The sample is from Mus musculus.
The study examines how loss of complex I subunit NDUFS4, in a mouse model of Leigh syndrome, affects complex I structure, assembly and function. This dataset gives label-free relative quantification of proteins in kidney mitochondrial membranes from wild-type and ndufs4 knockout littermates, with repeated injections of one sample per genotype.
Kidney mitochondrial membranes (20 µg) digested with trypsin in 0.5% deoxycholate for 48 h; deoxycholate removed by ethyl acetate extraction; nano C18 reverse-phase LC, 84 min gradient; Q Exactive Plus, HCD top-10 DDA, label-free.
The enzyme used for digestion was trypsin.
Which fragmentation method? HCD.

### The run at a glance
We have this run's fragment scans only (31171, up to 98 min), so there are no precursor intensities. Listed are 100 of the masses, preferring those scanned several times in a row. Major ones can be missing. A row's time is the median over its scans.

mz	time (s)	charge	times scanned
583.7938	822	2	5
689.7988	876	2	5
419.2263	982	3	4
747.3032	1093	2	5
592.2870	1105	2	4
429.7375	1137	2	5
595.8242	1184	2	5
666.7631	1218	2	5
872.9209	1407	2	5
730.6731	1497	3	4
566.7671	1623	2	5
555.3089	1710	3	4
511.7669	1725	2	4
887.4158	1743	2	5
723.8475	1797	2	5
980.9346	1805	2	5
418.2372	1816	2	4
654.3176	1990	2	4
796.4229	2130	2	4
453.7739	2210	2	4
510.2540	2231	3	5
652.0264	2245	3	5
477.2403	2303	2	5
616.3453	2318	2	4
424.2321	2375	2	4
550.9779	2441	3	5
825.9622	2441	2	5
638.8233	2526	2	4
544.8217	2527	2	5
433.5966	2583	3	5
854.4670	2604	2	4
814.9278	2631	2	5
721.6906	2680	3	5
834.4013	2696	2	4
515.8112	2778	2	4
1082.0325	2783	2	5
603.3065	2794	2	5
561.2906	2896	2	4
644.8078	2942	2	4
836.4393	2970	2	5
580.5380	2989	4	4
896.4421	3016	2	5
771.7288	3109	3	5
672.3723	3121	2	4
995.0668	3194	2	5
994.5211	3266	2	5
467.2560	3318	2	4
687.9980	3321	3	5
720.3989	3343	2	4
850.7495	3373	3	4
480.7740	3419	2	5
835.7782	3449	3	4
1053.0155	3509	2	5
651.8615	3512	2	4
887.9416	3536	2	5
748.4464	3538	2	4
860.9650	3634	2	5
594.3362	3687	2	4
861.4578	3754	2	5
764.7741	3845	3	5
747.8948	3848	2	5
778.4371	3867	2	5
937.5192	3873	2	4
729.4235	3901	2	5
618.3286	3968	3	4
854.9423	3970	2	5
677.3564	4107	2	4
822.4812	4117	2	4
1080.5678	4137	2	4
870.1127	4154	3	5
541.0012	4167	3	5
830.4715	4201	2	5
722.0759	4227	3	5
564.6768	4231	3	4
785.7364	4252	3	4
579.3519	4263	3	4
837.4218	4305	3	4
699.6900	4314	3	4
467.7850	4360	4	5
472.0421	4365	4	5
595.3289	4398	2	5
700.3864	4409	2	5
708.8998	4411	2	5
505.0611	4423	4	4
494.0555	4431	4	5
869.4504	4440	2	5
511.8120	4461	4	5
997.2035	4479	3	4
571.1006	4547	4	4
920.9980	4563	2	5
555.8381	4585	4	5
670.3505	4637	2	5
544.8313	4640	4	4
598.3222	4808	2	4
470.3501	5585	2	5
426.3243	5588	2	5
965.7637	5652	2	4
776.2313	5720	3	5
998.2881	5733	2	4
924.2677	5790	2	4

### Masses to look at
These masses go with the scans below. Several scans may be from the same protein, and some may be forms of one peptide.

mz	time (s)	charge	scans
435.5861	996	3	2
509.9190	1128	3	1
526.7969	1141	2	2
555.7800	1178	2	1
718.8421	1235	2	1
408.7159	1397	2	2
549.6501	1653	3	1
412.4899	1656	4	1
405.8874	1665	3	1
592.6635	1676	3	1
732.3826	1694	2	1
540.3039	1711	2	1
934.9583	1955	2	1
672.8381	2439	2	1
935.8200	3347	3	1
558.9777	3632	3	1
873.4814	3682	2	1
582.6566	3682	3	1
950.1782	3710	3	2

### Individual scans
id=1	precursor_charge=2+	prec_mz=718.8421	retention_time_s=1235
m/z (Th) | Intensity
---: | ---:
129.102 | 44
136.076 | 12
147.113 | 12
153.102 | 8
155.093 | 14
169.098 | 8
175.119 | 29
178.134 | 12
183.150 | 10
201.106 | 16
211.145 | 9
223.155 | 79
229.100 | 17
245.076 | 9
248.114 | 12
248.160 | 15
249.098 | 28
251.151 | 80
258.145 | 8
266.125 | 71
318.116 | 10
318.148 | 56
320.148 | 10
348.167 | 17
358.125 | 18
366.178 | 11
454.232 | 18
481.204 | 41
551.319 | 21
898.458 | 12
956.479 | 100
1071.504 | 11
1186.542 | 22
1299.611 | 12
Sequence: HLDDPANQEIER 0.90
Ions assigned: 169.10 (PA internal), 175.12 (y1), 223.16 (a2), 251.15 (b2), 348.17 (b3-H2O), 366.18 (b3), 481.20 (b4), 956.48 (y8), 1071.50 (y9), 1186.54 (y10), 1299.61 (y11)

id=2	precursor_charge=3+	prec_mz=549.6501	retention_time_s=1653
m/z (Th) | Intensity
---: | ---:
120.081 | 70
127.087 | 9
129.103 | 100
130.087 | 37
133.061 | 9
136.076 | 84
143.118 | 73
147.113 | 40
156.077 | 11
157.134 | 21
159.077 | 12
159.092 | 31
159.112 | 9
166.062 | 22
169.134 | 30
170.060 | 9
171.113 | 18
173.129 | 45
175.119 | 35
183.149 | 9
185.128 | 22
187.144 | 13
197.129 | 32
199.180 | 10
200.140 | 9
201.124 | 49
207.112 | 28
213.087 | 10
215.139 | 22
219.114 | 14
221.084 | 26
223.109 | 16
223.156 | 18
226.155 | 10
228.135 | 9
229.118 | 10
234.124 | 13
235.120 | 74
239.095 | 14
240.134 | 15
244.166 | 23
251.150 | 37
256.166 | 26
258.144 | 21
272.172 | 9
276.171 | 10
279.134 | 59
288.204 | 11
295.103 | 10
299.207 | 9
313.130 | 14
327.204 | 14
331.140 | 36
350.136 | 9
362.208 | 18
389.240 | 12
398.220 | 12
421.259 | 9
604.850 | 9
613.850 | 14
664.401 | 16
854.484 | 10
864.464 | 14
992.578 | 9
Sequence: GLIHPHTGAVFKLEK 0.85
Ions assigned: 120.08 (F immonium), 129.10 (y1-H2O), 130.09 (y1-NH3), 143.12 (a2), 147.11 (y1), 171.11 (b2), 228.14 (GAV internal), 258.14 (y2-H2O), 389.24 (y3), 398.22 (b8-H2O++), 421.26 (b4), 604.85 (y11-H2O++), 613.85 (y11++), 664.40 (y5), 992.58 (y9)

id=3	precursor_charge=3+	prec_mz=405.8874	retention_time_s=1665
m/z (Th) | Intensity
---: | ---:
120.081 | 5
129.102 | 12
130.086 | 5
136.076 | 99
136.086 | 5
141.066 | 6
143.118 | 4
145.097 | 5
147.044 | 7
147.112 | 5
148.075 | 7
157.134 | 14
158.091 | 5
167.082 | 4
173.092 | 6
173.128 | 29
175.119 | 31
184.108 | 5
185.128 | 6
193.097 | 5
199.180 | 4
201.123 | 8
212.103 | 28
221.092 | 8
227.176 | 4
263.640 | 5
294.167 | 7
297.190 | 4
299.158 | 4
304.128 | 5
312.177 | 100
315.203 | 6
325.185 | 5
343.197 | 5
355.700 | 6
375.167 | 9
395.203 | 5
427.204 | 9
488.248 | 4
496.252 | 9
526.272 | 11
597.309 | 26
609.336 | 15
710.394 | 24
Sequence: YGTAILAVDHR 0.99
Ions assigned: 136.08 (Y immonium), 145.10 (TA-CO internal), 157.13 (AI-CO internal), 158.09 (y1-NH3), 173.09 (TA internal), 175.12 (y1), 185.13 (AI internal), 193.10 (a2), 199.18 (IL-CO internal), 221.09 (b2), 227.18 (IL internal), 263.64 (y4++), 294.17 (y2-H2O), 299.16 (y5++), 304.13 (b3-H2O), 312.18 (y2), 343.20 (GTAI internal), 355.70 (y6++), 375.17 (b4-H2O), 427.20 (y3), 488.25 (b5-H2O), 526.27 (y4), 597.31 (y5), 710.39 (y6)

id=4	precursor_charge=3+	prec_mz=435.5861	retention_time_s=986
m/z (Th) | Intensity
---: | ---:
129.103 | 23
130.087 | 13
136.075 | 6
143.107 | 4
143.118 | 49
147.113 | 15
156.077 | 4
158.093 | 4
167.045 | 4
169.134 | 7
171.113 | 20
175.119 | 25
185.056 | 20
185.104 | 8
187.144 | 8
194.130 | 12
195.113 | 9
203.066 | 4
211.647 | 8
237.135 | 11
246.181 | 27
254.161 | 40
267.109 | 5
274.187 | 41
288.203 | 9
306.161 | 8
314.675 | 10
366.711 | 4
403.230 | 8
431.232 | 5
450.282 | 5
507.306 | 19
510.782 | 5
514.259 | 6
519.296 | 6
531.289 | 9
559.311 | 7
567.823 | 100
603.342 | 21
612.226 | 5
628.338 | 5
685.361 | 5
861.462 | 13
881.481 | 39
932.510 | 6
Sequence: VAPRPVGPQEVR 0.99
Ions assigned: 143.12 (a2), 158.09 (y1-NH3), 171.11 (b2), 175.12 (y1), 254.16 (PR internal), 274.19 (y2), 306.16 (y5-NH3++), 314.68 (y5++), 403.23 (y3), 450.28 (PRPV internal), 507.31 (PRPVG internal), 510.78 (y9-NH3++), 514.26 (y4-NH3), 519.30 (y9++), 531.29 (y4), 559.31 (y10-NH3++), 567.82 (y10++), 603.34 (y11++), 628.34 (y5), 685.36 (y6), 881.48 (y8)

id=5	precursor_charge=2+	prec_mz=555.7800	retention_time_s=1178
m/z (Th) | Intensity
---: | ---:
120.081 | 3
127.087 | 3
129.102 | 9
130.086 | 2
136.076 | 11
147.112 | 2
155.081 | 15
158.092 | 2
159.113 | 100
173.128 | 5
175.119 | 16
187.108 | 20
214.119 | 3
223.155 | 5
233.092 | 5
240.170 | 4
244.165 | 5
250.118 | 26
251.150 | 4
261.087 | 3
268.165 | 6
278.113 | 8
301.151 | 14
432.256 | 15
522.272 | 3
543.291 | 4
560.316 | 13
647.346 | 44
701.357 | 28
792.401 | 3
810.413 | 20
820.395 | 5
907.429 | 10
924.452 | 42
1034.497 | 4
Sequence: SVNYSQGSLR 0.99
Ions assigned: 136.08 (Y immonium), 158.09 (y1-NH3), 159.11 (a2), 175.12 (y1), 187.11 (b2), 214.12 (VN internal), 250.12 (NY-CO internal), 278.11 (NY internal), 301.15 (b3), 432.26 (y4), 543.29 (y5-NH3), 560.32 (y5), 647.35 (y6), 792.40 (y7-H2O), 810.41 (y7), 907.43 (y8-NH3), 924.45 (y8)

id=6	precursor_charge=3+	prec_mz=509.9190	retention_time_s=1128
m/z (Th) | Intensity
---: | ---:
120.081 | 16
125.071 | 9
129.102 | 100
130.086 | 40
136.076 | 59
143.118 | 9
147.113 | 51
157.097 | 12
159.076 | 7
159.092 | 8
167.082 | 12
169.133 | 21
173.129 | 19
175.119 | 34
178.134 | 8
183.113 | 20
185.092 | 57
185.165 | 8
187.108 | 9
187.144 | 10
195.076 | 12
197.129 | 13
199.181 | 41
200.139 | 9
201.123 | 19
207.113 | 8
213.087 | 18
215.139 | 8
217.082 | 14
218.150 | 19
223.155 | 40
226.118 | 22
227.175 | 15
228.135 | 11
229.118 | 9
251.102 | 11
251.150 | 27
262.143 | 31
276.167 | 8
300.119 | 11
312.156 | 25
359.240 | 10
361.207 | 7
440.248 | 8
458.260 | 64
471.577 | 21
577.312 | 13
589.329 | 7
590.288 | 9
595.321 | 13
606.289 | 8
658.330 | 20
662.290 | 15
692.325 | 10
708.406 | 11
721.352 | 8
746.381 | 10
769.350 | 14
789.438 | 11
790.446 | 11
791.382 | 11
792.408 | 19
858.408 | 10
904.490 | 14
Sequence: DPSDYNKIHPVDK 0.99
Ions assigned: 129.10 (y1-H2O), 130.09 (y1-NH3), 136.08 (Y immonium), 147.11 (y1), 185.09 (a2), 195.08 (b2-H2O), 213.09 (b2), 262.14 (y2), 300.12 (b3), 312.16 (PVD internal), 361.21 (y3), 440.25 (y4-H2O), 458.26 (y4), 471.58 (y12+++), 577.31 (y5-H2O), 595.32 (y5), 658.33 (y11++), 708.41 (y6)

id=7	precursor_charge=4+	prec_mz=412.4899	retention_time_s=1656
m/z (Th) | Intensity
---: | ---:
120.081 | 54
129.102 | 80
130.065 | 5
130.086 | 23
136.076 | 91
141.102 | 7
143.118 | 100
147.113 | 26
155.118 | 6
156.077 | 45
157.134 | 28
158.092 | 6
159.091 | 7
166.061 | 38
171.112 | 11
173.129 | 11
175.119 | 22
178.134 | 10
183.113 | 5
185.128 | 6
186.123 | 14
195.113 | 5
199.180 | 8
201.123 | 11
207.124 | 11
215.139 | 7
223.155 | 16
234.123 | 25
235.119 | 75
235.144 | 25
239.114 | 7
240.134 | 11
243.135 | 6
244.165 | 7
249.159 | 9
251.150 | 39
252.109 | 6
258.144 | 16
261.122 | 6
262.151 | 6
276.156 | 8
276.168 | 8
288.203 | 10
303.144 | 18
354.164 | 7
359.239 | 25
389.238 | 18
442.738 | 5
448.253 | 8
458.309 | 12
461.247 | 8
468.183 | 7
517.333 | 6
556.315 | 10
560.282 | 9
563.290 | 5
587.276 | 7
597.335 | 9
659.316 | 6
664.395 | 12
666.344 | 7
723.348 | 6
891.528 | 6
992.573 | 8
Same neutral mass as scan 2, in a different charge state and at about the same time. Shared peaks include that scan's b2, y1, y3, y5 and y9.
Sequence: GLIHPHTGAVFKLEK 0.99
Ions assigned: 120.08 (F immonium), 129.10 (y1-H2O), 130.09 (y1-NH3), 143.12 (a2), 147.11 (y1), 171.11 (b2), 258.14 (y2-H2O), 276.16 (y2), 389.24 (y3), 442.74 (b9++), 517.33 (y4), 556.32 (y10-H2O++), 563.29 (PHTGAV internal), 664.40 (y5), 891.53 (y8), 992.57 (y9)

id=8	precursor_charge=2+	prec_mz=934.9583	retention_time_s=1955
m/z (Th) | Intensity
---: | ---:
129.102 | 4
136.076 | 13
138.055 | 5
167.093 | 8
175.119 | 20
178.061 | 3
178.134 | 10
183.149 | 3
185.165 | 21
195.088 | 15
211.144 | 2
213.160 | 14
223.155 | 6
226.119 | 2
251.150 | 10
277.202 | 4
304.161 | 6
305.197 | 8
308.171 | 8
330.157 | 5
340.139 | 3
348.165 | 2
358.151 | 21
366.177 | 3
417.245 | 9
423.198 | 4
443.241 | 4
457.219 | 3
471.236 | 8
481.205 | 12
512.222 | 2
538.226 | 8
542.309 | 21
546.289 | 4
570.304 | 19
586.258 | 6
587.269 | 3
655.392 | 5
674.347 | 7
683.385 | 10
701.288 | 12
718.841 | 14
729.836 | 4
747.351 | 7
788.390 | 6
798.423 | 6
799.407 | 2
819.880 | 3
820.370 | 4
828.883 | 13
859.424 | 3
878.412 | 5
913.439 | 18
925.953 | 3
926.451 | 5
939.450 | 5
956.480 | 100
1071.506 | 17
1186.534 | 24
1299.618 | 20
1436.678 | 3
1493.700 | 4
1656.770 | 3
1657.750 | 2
Compared with scan 1, this peptide measures about 432.23 Da heavier. The peaks in common include scan 1's y1, y8, y9, y10 and y11. Shifted by that mass: that scan's b2 to 683.39 (b6 here), b4 to 913.44 (b8 here).
Sequence: IVYGHLDDPANQEIER 0.99
Ions assigned: 136.08 (Y immonium), 167.09 (GH-CO internal), 175.12 (y1), 185.17 (a2), 195.09 (GH internal), 213.16 (b2), 223.16 (HL-CO internal), 251.15 (HL internal), 304.16 (y2), 308.17 (GHL internal), 358.15 (YGH internal), 366.18 (HLD internal), 417.25 (y3), 423.20 (GHLD internal), 457.22 (b8++), 471.24 (YGHL internal), 481.21 (HLDD internal), 542.31 (a5), 546.29 (y4), 570.30 (b5), 655.39 (a6), 674.35 (y5), 683.39 (b6), 718.84 (y12++), 747.35 (y13++), 788.39 (y6), 819.88 (y14-H2O++), 820.37 (y14-NH3++), 828.88 (y14++), 859.42 (y7), 878.41 (y15++), 913.44 (b8), 925.95 (prec-H2O++), 926.45 (prec-NH3++), 939.45 (y8-NH3), 956.48 (y8), 1071.51 (y9), 1186.53 (y10), 1299.62 (y11), 1436.68 (y12), 1493.70 (y13), 1656.77 (y14)

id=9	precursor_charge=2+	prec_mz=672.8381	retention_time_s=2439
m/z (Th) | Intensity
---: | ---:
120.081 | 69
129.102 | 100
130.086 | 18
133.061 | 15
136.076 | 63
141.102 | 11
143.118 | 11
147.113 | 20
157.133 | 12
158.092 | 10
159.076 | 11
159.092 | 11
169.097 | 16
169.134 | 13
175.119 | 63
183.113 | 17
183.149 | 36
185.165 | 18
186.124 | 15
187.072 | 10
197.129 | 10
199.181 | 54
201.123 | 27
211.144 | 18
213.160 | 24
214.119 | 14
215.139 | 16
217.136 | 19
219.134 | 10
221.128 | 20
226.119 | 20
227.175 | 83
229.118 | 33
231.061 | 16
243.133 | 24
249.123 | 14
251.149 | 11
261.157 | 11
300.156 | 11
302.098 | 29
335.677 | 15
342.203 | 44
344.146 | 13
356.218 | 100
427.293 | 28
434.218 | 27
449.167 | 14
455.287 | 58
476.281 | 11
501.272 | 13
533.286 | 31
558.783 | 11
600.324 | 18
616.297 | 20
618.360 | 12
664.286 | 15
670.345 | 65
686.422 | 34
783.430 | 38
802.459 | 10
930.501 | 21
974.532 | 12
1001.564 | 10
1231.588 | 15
Sequence: IN(deam)DAFLHVMQR 0.99
Ions assigned: 120.08 (F immonium), 158.09 (y1-NH3), 175.12 (y1), 201.12 (a2), 229.12 (b2), 302.10 (N(deam)DA internal), 335.68 (y5++), 344.15 (b3), 434.22 (y3), 449.17 (N(deam)DAF internal), 501.27 (y8++), 533.29 (y4), 558.78 (y9++), 616.30 (y10++), 670.35 (y5), 783.43 (y6), 930.50 (y7), 1231.59 (y10)

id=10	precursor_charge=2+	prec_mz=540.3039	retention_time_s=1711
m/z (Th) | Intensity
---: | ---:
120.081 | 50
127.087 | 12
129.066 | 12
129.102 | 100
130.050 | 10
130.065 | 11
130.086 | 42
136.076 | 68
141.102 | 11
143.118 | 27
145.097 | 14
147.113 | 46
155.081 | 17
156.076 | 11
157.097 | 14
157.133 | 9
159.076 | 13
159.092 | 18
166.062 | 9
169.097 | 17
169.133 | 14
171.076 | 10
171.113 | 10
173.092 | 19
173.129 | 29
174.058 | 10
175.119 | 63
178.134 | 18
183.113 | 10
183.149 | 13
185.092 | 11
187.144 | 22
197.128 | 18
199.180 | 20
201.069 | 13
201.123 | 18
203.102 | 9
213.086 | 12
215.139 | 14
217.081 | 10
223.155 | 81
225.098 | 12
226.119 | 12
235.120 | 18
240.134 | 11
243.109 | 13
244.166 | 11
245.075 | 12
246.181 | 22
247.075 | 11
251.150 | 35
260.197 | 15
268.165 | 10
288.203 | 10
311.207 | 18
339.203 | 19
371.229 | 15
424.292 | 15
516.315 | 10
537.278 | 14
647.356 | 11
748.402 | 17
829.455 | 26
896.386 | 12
Sequence: HISAAGPWLK 0.65
Ions assigned: 129.10 (y1-H2O), 130.09 (y1-NH3), 147.11 (y1), 159.09 (W immonium), 223.16 (a2), 226.12 (AGP internal), 251.15 (b2), 260.20 (y2), 537.28 (b6), 829.46 (y8)

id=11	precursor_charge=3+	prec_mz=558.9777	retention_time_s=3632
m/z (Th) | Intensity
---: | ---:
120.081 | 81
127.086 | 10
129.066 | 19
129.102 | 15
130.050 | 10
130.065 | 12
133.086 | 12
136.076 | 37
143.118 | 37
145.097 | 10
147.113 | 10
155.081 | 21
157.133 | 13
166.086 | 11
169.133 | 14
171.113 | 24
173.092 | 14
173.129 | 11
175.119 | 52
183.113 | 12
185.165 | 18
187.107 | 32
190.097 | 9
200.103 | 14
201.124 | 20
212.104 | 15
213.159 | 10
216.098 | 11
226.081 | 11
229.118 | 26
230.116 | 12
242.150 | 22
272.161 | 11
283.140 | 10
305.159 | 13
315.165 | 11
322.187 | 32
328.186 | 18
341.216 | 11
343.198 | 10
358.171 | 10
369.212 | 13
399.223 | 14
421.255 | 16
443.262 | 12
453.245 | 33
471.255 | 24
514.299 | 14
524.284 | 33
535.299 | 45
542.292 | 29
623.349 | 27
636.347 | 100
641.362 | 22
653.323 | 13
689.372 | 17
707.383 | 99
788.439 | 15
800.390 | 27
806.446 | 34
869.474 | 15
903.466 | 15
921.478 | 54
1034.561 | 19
Sequence: AGATGLAVIDVATNVFR 0.99
Ions assigned: 120.08 (F immonium), 129.07 (b2), 143.12 (GL-CO internal), 145.10 (AT-CO internal), 155.08 (AT-H2O internal), 171.11 (GL internal), 173.09 (AT internal), 175.12 (y1), 185.17 (VI-CO internal), 200.10 (b3), 201.12 (ID-CO internal), 212.10 (GAT-H2O internal), 213.16 (VI internal), 216.10 (TN internal), 229.12 (ID internal), 230.12 (GAT internal), 242.15 (GLA internal), 272.16 (TGL internal), 283.14 (b4-H2O), 305.16 (y2-NH3), 315.17 (TNV internal), 322.19 (y2), 328.19 (VID internal), 341.22 (GLAV internal), 343.20 (ATGL internal), 358.17 (b5), 399.22 (AVID internal), 421.26 (y3), 443.26 (a6), 453.25 (b6-H2O), 471.26 (b6), 514.30 (a7), 524.28 (b7-H2O), 535.30 (y4), 542.29 (b7), 623.35 (b8-H2O), 636.35 (y5), 641.36 (b8), 689.37 (y6-H2O), 707.38 (y6), 788.44 (y7-H2O), 806.45 (y7), 869.47 (b10), 903.47 (y8-H2O), 921.48 (y8), 1034.56 (y9)

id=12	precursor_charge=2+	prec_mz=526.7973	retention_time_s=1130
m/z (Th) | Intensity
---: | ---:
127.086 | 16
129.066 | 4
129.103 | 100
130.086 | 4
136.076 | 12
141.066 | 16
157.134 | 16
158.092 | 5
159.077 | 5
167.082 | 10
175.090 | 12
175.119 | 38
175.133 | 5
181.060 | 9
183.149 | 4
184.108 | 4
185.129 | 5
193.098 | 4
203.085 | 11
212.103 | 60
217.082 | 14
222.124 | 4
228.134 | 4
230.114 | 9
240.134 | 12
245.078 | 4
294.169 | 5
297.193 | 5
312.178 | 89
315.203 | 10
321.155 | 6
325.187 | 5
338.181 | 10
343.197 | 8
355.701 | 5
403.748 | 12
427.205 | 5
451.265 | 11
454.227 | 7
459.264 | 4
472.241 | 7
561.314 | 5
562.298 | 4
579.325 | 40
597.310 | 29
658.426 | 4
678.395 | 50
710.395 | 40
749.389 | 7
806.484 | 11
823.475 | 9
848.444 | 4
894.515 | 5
Compared with scan 3, the neutral mass is about 163.06 Da lighter. Recurring here: that scan's y1, y2, y3, y5, y6 and y6++.
Sequence: GTAILAVDHR 0.99
Ions assigned: 141.07 (b2-H2O), 157.13 (AI-CO internal), 158.09 (y1-NH3), 159.08 (b2), 175.12 (y1), 185.13 (AI internal), 212.10 (b3-H2O), 230.11 (b3), 294.17 (y2-H2O), 312.18 (y2), 315.20 (a4), 325.19 (b4-H2O), 343.20 (b4), 355.70 (y6++), 427.21 (y3), 597.31 (y5), 710.40 (y6), 823.48 (y7), 894.52 (y8)

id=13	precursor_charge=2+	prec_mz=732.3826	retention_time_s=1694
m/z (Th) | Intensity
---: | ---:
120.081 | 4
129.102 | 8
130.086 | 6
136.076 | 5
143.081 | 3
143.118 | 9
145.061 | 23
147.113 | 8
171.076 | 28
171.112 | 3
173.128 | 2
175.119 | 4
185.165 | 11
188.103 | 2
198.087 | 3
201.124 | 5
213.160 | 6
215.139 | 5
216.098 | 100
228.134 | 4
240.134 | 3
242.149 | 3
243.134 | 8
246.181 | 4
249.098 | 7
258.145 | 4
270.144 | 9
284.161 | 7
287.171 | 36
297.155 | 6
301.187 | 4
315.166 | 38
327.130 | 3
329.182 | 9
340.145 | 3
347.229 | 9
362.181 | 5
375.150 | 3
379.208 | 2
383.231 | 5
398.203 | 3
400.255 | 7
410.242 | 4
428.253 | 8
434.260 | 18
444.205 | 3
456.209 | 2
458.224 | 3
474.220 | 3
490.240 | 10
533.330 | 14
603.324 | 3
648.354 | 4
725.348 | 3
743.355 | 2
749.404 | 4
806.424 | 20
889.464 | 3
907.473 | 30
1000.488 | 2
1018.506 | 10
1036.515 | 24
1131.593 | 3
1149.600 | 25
Sequence: SGAVLETGTDVSTVK 0.99
Ions assigned: 129.10 (y1-H2O), 130.09 (y1-NH3), 143.12 (AV-CO internal), 145.06 (b2), 147.11 (y1), 171.11 (AV internal), 173.13 (TV-CO internal), 185.17 (VL-CO internal), 188.10 (a3), 198.09 (b3-H2O), 201.12 (TV internal), 213.16 (VL internal), 215.14 (LE-CO internal), 216.10 (b3), 228.13 (GAV internal), 243.13 (LE internal), 246.18 (y2), 287.17 (a4), 297.16 (b4-H2O), 315.17 (b4), 347.23 (y3), 375.15 (TGTD internal), 400.26 (a5), 410.24 (b5-H2O), 428.25 (b5), 434.26 (y4), 533.33 (y5), 648.35 (y6), 749.40 (y7), 806.42 (y8), 889.46 (y9-H2O), 907.47 (y9), 1018.51 (y10-H2O), 1036.52 (y10), 1131.59 (y11-H2O), 1149.60 (y11)

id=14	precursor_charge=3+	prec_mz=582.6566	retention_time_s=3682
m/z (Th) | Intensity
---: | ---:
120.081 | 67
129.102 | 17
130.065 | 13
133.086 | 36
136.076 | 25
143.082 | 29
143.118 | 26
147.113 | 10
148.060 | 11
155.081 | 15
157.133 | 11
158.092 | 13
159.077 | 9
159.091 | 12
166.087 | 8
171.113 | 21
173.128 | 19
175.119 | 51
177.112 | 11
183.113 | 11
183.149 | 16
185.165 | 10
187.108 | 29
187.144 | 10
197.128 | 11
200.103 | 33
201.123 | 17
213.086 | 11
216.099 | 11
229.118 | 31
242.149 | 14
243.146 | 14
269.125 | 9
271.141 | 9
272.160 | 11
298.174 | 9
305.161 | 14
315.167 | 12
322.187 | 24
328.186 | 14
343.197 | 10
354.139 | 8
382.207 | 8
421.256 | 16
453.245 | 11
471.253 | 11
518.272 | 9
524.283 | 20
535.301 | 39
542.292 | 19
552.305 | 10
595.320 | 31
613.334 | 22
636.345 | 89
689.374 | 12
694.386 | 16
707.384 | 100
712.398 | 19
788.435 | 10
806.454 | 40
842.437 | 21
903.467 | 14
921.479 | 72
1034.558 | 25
Compared with scan 11, the neutral mass is about 71.04 Da heavier. Shared peaks include that scan's y2, y3, y4, y5, y6, y7, y8 and y9. Shifted by that mass: scan 11's b2 to 200.10 (b3 here), b3 to 271.14 (b4 here), b6 to 542.29 (b7 here), b7 to 613.33 (b8 here), b8 to 712.40 (b9 here).
Sequence: AAGATGLAVIDVATNVFR 0.99
Ions assigned: 120.08 (F immonium), 143.08 (b2), 143.12 (GL-CO internal), 158.09 (y1-NH3), 159.08 (TG internal), 171.11 (GL internal), 175.12 (y1), 200.10 (b3), 201.12 (ID-CO internal), 216.10 (TN internal), 229.12 (ID internal), 242.15 (GLA internal), 243.15 (a4), 271.14 (b4), 272.16 (TGL internal), 305.16 (y2-NH3), 315.17 (TNV internal), 322.19 (y2), 328.19 (VID internal), 343.20 (ATGL internal), 421.26 (y3), 518.27 (y4-NH3), 524.28 (b7-H2O), 535.30 (y4), 542.29 (b7), 595.32 (b8-H2O), 613.33 (b8), 636.35 (y5), 689.37 (y6-H2O), 694.39 (b9-H2O), 707.38 (y6), 712.40 (b9), 788.44 (y7-H2O), 806.45 (y7), 903.47 (y8-H2O), 921.48 (y8), 1034.56 (y9)

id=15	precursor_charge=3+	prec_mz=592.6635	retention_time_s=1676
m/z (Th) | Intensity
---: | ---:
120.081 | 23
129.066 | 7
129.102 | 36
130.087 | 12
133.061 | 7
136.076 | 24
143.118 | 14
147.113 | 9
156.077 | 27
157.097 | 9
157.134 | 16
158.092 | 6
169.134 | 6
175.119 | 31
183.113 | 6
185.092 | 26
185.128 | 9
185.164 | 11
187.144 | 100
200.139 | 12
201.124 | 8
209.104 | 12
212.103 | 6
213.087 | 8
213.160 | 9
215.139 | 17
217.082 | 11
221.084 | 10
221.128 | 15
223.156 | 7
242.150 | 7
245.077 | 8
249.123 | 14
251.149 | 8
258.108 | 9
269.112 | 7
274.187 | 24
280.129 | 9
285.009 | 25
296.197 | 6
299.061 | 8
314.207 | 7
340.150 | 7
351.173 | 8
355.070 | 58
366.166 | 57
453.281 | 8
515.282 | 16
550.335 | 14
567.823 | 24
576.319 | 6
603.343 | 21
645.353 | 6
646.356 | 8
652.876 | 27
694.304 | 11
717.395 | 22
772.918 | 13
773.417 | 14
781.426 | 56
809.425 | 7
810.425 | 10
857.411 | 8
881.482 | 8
Against scan 4, the neutral mass is about 471.23 Da heavier. The peaks in common include scan 4's y1, y2, y8, y10++ and y11++.
Sequence: TIQEVAPRPVGPQEVR 0.99
Ions assigned: 158.09 (y1-NH3), 175.12 (y1), 187.14 (a2), 215.14 (b2), 274.19 (y2), 567.82 (y10++), 603.34 (y11++), 652.88 (y12++), 717.40 (y13++), 772.92 (y14-NH3++), 773.42 (y14-NH3++ M+1), 781.43 (y14++), 881.48 (y8)

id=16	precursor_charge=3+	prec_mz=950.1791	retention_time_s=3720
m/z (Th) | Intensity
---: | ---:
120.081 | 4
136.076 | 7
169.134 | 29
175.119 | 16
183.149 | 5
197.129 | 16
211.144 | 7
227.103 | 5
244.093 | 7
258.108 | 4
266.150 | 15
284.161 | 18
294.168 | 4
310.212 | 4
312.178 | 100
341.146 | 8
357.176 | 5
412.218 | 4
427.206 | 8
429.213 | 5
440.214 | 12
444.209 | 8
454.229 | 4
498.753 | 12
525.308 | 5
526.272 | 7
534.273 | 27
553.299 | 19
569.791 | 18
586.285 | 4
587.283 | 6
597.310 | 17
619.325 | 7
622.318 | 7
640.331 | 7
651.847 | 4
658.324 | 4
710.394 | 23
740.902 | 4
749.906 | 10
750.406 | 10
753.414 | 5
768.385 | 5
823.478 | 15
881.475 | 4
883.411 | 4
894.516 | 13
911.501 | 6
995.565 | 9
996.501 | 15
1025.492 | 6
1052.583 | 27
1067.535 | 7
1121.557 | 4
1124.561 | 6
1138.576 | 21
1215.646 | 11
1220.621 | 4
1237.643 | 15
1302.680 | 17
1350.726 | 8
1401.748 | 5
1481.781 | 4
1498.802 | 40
Sequence: PIENVSLQDAAVLPVSYGTAILAVDHR 0.40; alternatively IPENVSLQDAAVLPVSYGTAILAVDHR 0.35
The peaks leave doubt about the order of one residue pair.
Ions assigned under the best match: 136.08 (Y immonium), 169.13 (PV-CO internal), 175.12 (y1), 183.15 (a2), 197.13 (PV internal), 211.14 (b2), 244.09 (EN internal), 258.11 (DAA internal), 266.15 (PVS-H2O internal), 284.16 (PVS internal), 294.17 (y2-H2O), 310.21 (VLP internal), 312.18 (y2), 357.18 (IEN internal), 427.21 (y3), 444.21 (SLQD internal), 454.23 (b4), 526.27 (y4), 553.30 (b5), 597.31 (y5), 622.32 (b6-H2O), 640.33 (b6), 651.85 (y12++), 710.39 (y6), 740.90 (y14-H2O++), 749.91 (y14++), 750.41 (y14++ M+1), 753.41 (b7), 823.48 (y7), 881.48 (b8), 894.52 (y8), 995.57 (y9), 996.50 (b9), 1052.58 (y10), 1067.54 (b10), 1121.56 (b11-NH3), 1138.58 (b11), 1215.65 (y11), 1220.62 (b12-NH3), 1237.64 (b12), 1302.68 (y12), 1350.73 (b13), 1401.75 (y13), 1481.78 (y14-NH3), 1498.80 (y14)

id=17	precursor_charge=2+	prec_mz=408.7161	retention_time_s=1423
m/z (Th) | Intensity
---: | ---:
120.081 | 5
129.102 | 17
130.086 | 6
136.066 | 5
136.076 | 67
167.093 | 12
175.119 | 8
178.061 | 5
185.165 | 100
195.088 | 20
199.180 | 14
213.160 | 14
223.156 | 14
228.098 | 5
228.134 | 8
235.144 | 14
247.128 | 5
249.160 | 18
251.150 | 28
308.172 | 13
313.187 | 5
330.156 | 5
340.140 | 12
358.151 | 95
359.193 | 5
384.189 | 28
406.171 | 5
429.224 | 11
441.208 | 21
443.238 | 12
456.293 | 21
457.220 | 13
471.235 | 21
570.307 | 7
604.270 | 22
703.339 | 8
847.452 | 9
Compared with scan 8, the neutral mass is about 1052.48 Da lighter. The peaks in common include that scan's b2 and b5. Moved by the same mass: that scan's y11 to 247.13 (y2 here), y12 to 384.19 (y3 here), y13 to 441.21 (y4 here).
Sequence: IVYGHLD 0.99
Ions assigned: 136.08 (Y immonium), 167.09 (GH-CO internal), 185.17 (a2), 195.09 (GH internal), 213.16 (b2), 223.16 (HL-CO internal), 247.13 (y2), 251.15 (HL internal), 308.17 (GHL internal), 358.15 (YGH internal), 384.19 (y3), 441.21 (y4), 457.22 (VYGH internal), 471.24 (YGHL internal), 570.31 (b5), 604.27 (y5), 703.34 (y6)

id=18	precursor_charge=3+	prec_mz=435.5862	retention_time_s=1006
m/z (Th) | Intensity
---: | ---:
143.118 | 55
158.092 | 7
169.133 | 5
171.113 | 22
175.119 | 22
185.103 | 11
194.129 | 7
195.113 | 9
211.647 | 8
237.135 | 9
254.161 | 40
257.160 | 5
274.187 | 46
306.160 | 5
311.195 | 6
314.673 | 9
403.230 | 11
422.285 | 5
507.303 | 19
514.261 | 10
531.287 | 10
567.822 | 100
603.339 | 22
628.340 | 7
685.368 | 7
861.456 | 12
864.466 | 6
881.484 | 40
Same precursor as scan 4 and at about the same time. Recurring here: scan 4's y3, y4, y5, y5++, y6, y8, y10++ and y11++.
Sequence: VAPRPVGPQEVR 0.99
Ions assigned: 143.12 (a2), 158.09 (y1-NH3), 171.11 (b2), 175.12 (y1), 254.16 (PR internal), 257.16 (y2-NH3), 274.19 (y2), 306.16 (y5-NH3++), 314.67 (y5++), 403.23 (y3), 507.30 (PRPVG internal), 514.26 (y4-NH3), 531.29 (y4), 567.82 (y10++), 603.34 (y11++), 628.34 (y5), 685.37 (y6), 881.48 (y8)

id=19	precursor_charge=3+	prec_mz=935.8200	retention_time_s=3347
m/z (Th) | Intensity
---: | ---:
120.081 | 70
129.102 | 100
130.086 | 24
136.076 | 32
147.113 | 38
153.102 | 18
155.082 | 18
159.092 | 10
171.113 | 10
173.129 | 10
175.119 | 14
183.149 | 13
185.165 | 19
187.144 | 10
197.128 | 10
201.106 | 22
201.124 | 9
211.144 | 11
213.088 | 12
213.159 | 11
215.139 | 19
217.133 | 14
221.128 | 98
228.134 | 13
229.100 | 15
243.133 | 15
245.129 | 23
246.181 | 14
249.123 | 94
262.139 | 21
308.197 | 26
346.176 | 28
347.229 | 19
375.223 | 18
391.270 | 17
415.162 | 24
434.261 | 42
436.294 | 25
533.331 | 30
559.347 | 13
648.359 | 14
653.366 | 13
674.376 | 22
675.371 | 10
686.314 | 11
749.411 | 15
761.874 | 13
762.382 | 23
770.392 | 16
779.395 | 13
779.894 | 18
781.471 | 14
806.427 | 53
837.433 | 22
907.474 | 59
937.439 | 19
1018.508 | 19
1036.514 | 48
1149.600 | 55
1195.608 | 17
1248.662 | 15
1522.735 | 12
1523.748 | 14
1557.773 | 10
Compared with scan 13, this peptide measures about 1341.69 Da heavier. Shared peaks include that scan's y4, y5, y6, y7, y8, y9, y10 and y11. Shifted by that mass: scan 13's b3 to 1557.77 (b15 here).
Sequence: KPPLPFTPGMEFSGAVLETGTDVSTVK 0.99
Ions assigned: 120.08 (F immonium), 129.10 (y1-H2O), 130.09 (y1-NH3), 147.11 (y1), 153.10 (b3-H2O++), 155.08 (PG internal), 171.11 (AV internal), 173.13 (TV-CO internal), 183.15 (PL-CO internal), 185.17 (VL-CO internal), 201.12 (TV internal), 211.14 (PL internal), 213.16 (VL internal), 215.14 (LE-CO internal), 217.13 (PF-CO internal), 221.13 (FT-CO internal), 228.13 (GAV internal), 243.13 (LE internal), 245.13 (PF internal), 246.18 (y2), 249.12 (FT internal), 308.20 (PPL internal), 346.18 (PFT internal), 347.23 (y3), 415.16 (PGME internal), 434.26 (y4), 436.29 (b4), 533.33 (y5), 648.36 (y6), 653.37 (PPLPFT internal), 749.41 (y7), 770.39 (b15-H2O++), 779.40 (b15++), 779.89 (b15++ M+1), 781.47 (b7), 806.43 (y8), 907.47 (y9), 1018.51 (y10-H2O), 1036.51 (y10), 1149.60 (y11), 1195.61 (b11), 1248.66 (y12), 1557.77 (b15)

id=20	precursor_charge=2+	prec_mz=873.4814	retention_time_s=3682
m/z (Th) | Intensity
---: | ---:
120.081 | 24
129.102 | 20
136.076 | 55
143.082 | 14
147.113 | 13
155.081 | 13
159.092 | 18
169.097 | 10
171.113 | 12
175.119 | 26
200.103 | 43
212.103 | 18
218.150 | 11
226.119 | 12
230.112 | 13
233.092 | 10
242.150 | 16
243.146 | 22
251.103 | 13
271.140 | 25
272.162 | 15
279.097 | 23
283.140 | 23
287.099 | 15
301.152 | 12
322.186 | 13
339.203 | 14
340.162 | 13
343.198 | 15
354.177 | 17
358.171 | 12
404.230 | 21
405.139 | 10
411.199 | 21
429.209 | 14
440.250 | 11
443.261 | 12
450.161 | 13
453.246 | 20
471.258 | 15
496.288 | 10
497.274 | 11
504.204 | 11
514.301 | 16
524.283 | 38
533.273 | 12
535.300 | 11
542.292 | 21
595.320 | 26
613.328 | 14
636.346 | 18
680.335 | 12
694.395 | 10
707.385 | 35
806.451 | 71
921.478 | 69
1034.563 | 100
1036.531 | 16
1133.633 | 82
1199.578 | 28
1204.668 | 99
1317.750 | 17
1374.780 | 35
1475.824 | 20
Same neutral mass as scan 14, in a different charge state and at about the same time. The peaks in common include that scan's y1, y2, y4, y5, y6, y7, y8 and y9.
Sequence: AAGATGLAVIDVATNVFR 0.99
Ions assigned: 120.08 (F immonium), 143.08 (b2), 171.11 (GL internal), 175.12 (y1), 200.10 (b3), 212.10 (GAT-H2O internal), 230.11 (GAT internal), 242.15 (GLA internal), 243.15 (a4), 271.14 (b4), 272.16 (TGL internal), 301.15 (AGAT internal), 322.19 (y2), 343.20 (ATGL internal), 354.18 (b5-H2O), 404.23 (y3-NH3), 411.20 (b6-H2O), 429.21 (b6), 514.30 (a7), 524.28 (b7-H2O), 535.30 (y4), 542.29 (b7), 595.32 (b8-H2O), 613.33 (b8), 636.35 (y5), 694.40 (b9-H2O), 707.39 (y6), 806.45 (y7), 921.48 (y8), 1034.56 (y9), 1133.63 (y10), 1204.67 (y11), 1317.75 (y12), 1374.78 (y13), 1475.82 (y14)

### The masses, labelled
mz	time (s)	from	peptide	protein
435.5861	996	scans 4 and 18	VAPRPVGPQEVR	Cryzl2
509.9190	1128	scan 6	DPSDYNKIHPVDK	Aco2
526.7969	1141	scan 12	GTAILAVDHR	Cryzl2
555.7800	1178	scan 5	SVNYSQGSLR	Cryzl2
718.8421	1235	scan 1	HLDDPANQEIER	Aco2
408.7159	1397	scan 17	IVYGHLD	Aco2
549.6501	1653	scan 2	GLIHPHTGAVFKLEK	Cryzl2
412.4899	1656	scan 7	GLIHPHTGAVFKLEK	Cryzl2
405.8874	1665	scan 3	YGTAILAVDHR	Cryzl2
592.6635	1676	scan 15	TIQEVAPRPVGPQEVR	Cryzl2
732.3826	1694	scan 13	SGAVLETGTDVSTVK	Cryzl2
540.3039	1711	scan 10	HISAAGPWLK (uncertain)	Aco2, if the peptide is right
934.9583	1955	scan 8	IVYGHLDDPANQEIER	Aco2
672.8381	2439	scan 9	IN(deam)DAFLHVMQR	Cryzl2
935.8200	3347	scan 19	KPPLPFTPGMEFSGAVLETGTDVSTVK	Cryzl2
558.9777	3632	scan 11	AGATGLAVIDVATNVFR	Cryzl2
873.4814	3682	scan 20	AAGATGLAVIDVATNVFR	Cryzl2
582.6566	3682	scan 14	AAGATGLAVIDVATNVFR	Cryzl2
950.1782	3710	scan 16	PIENVSLQDAAVLPVSYGTAILAVDHR (only a guess)	-

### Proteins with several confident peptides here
- Scans 1, 6, 8 and 17: 4 peptides of Aconitate hydratase, mitochondrial (Aco2, Q99KI0). These scans cover residues 69-84 and 711-723 of its 780 residues. Scan 10 may belong here too.
- Scans 2, 3, 4, 5, 7, 9, 11, 12, 13, 14, 15, 18, 19 and 20: 11 peptides of Quinone oxidoreductase-like protein 2 (Cryzl2, Q3UNZ8). These scans cover residues 40-55, 78-104, 148-158, 172-189, 213-222 and 314-339 of its 350 residues.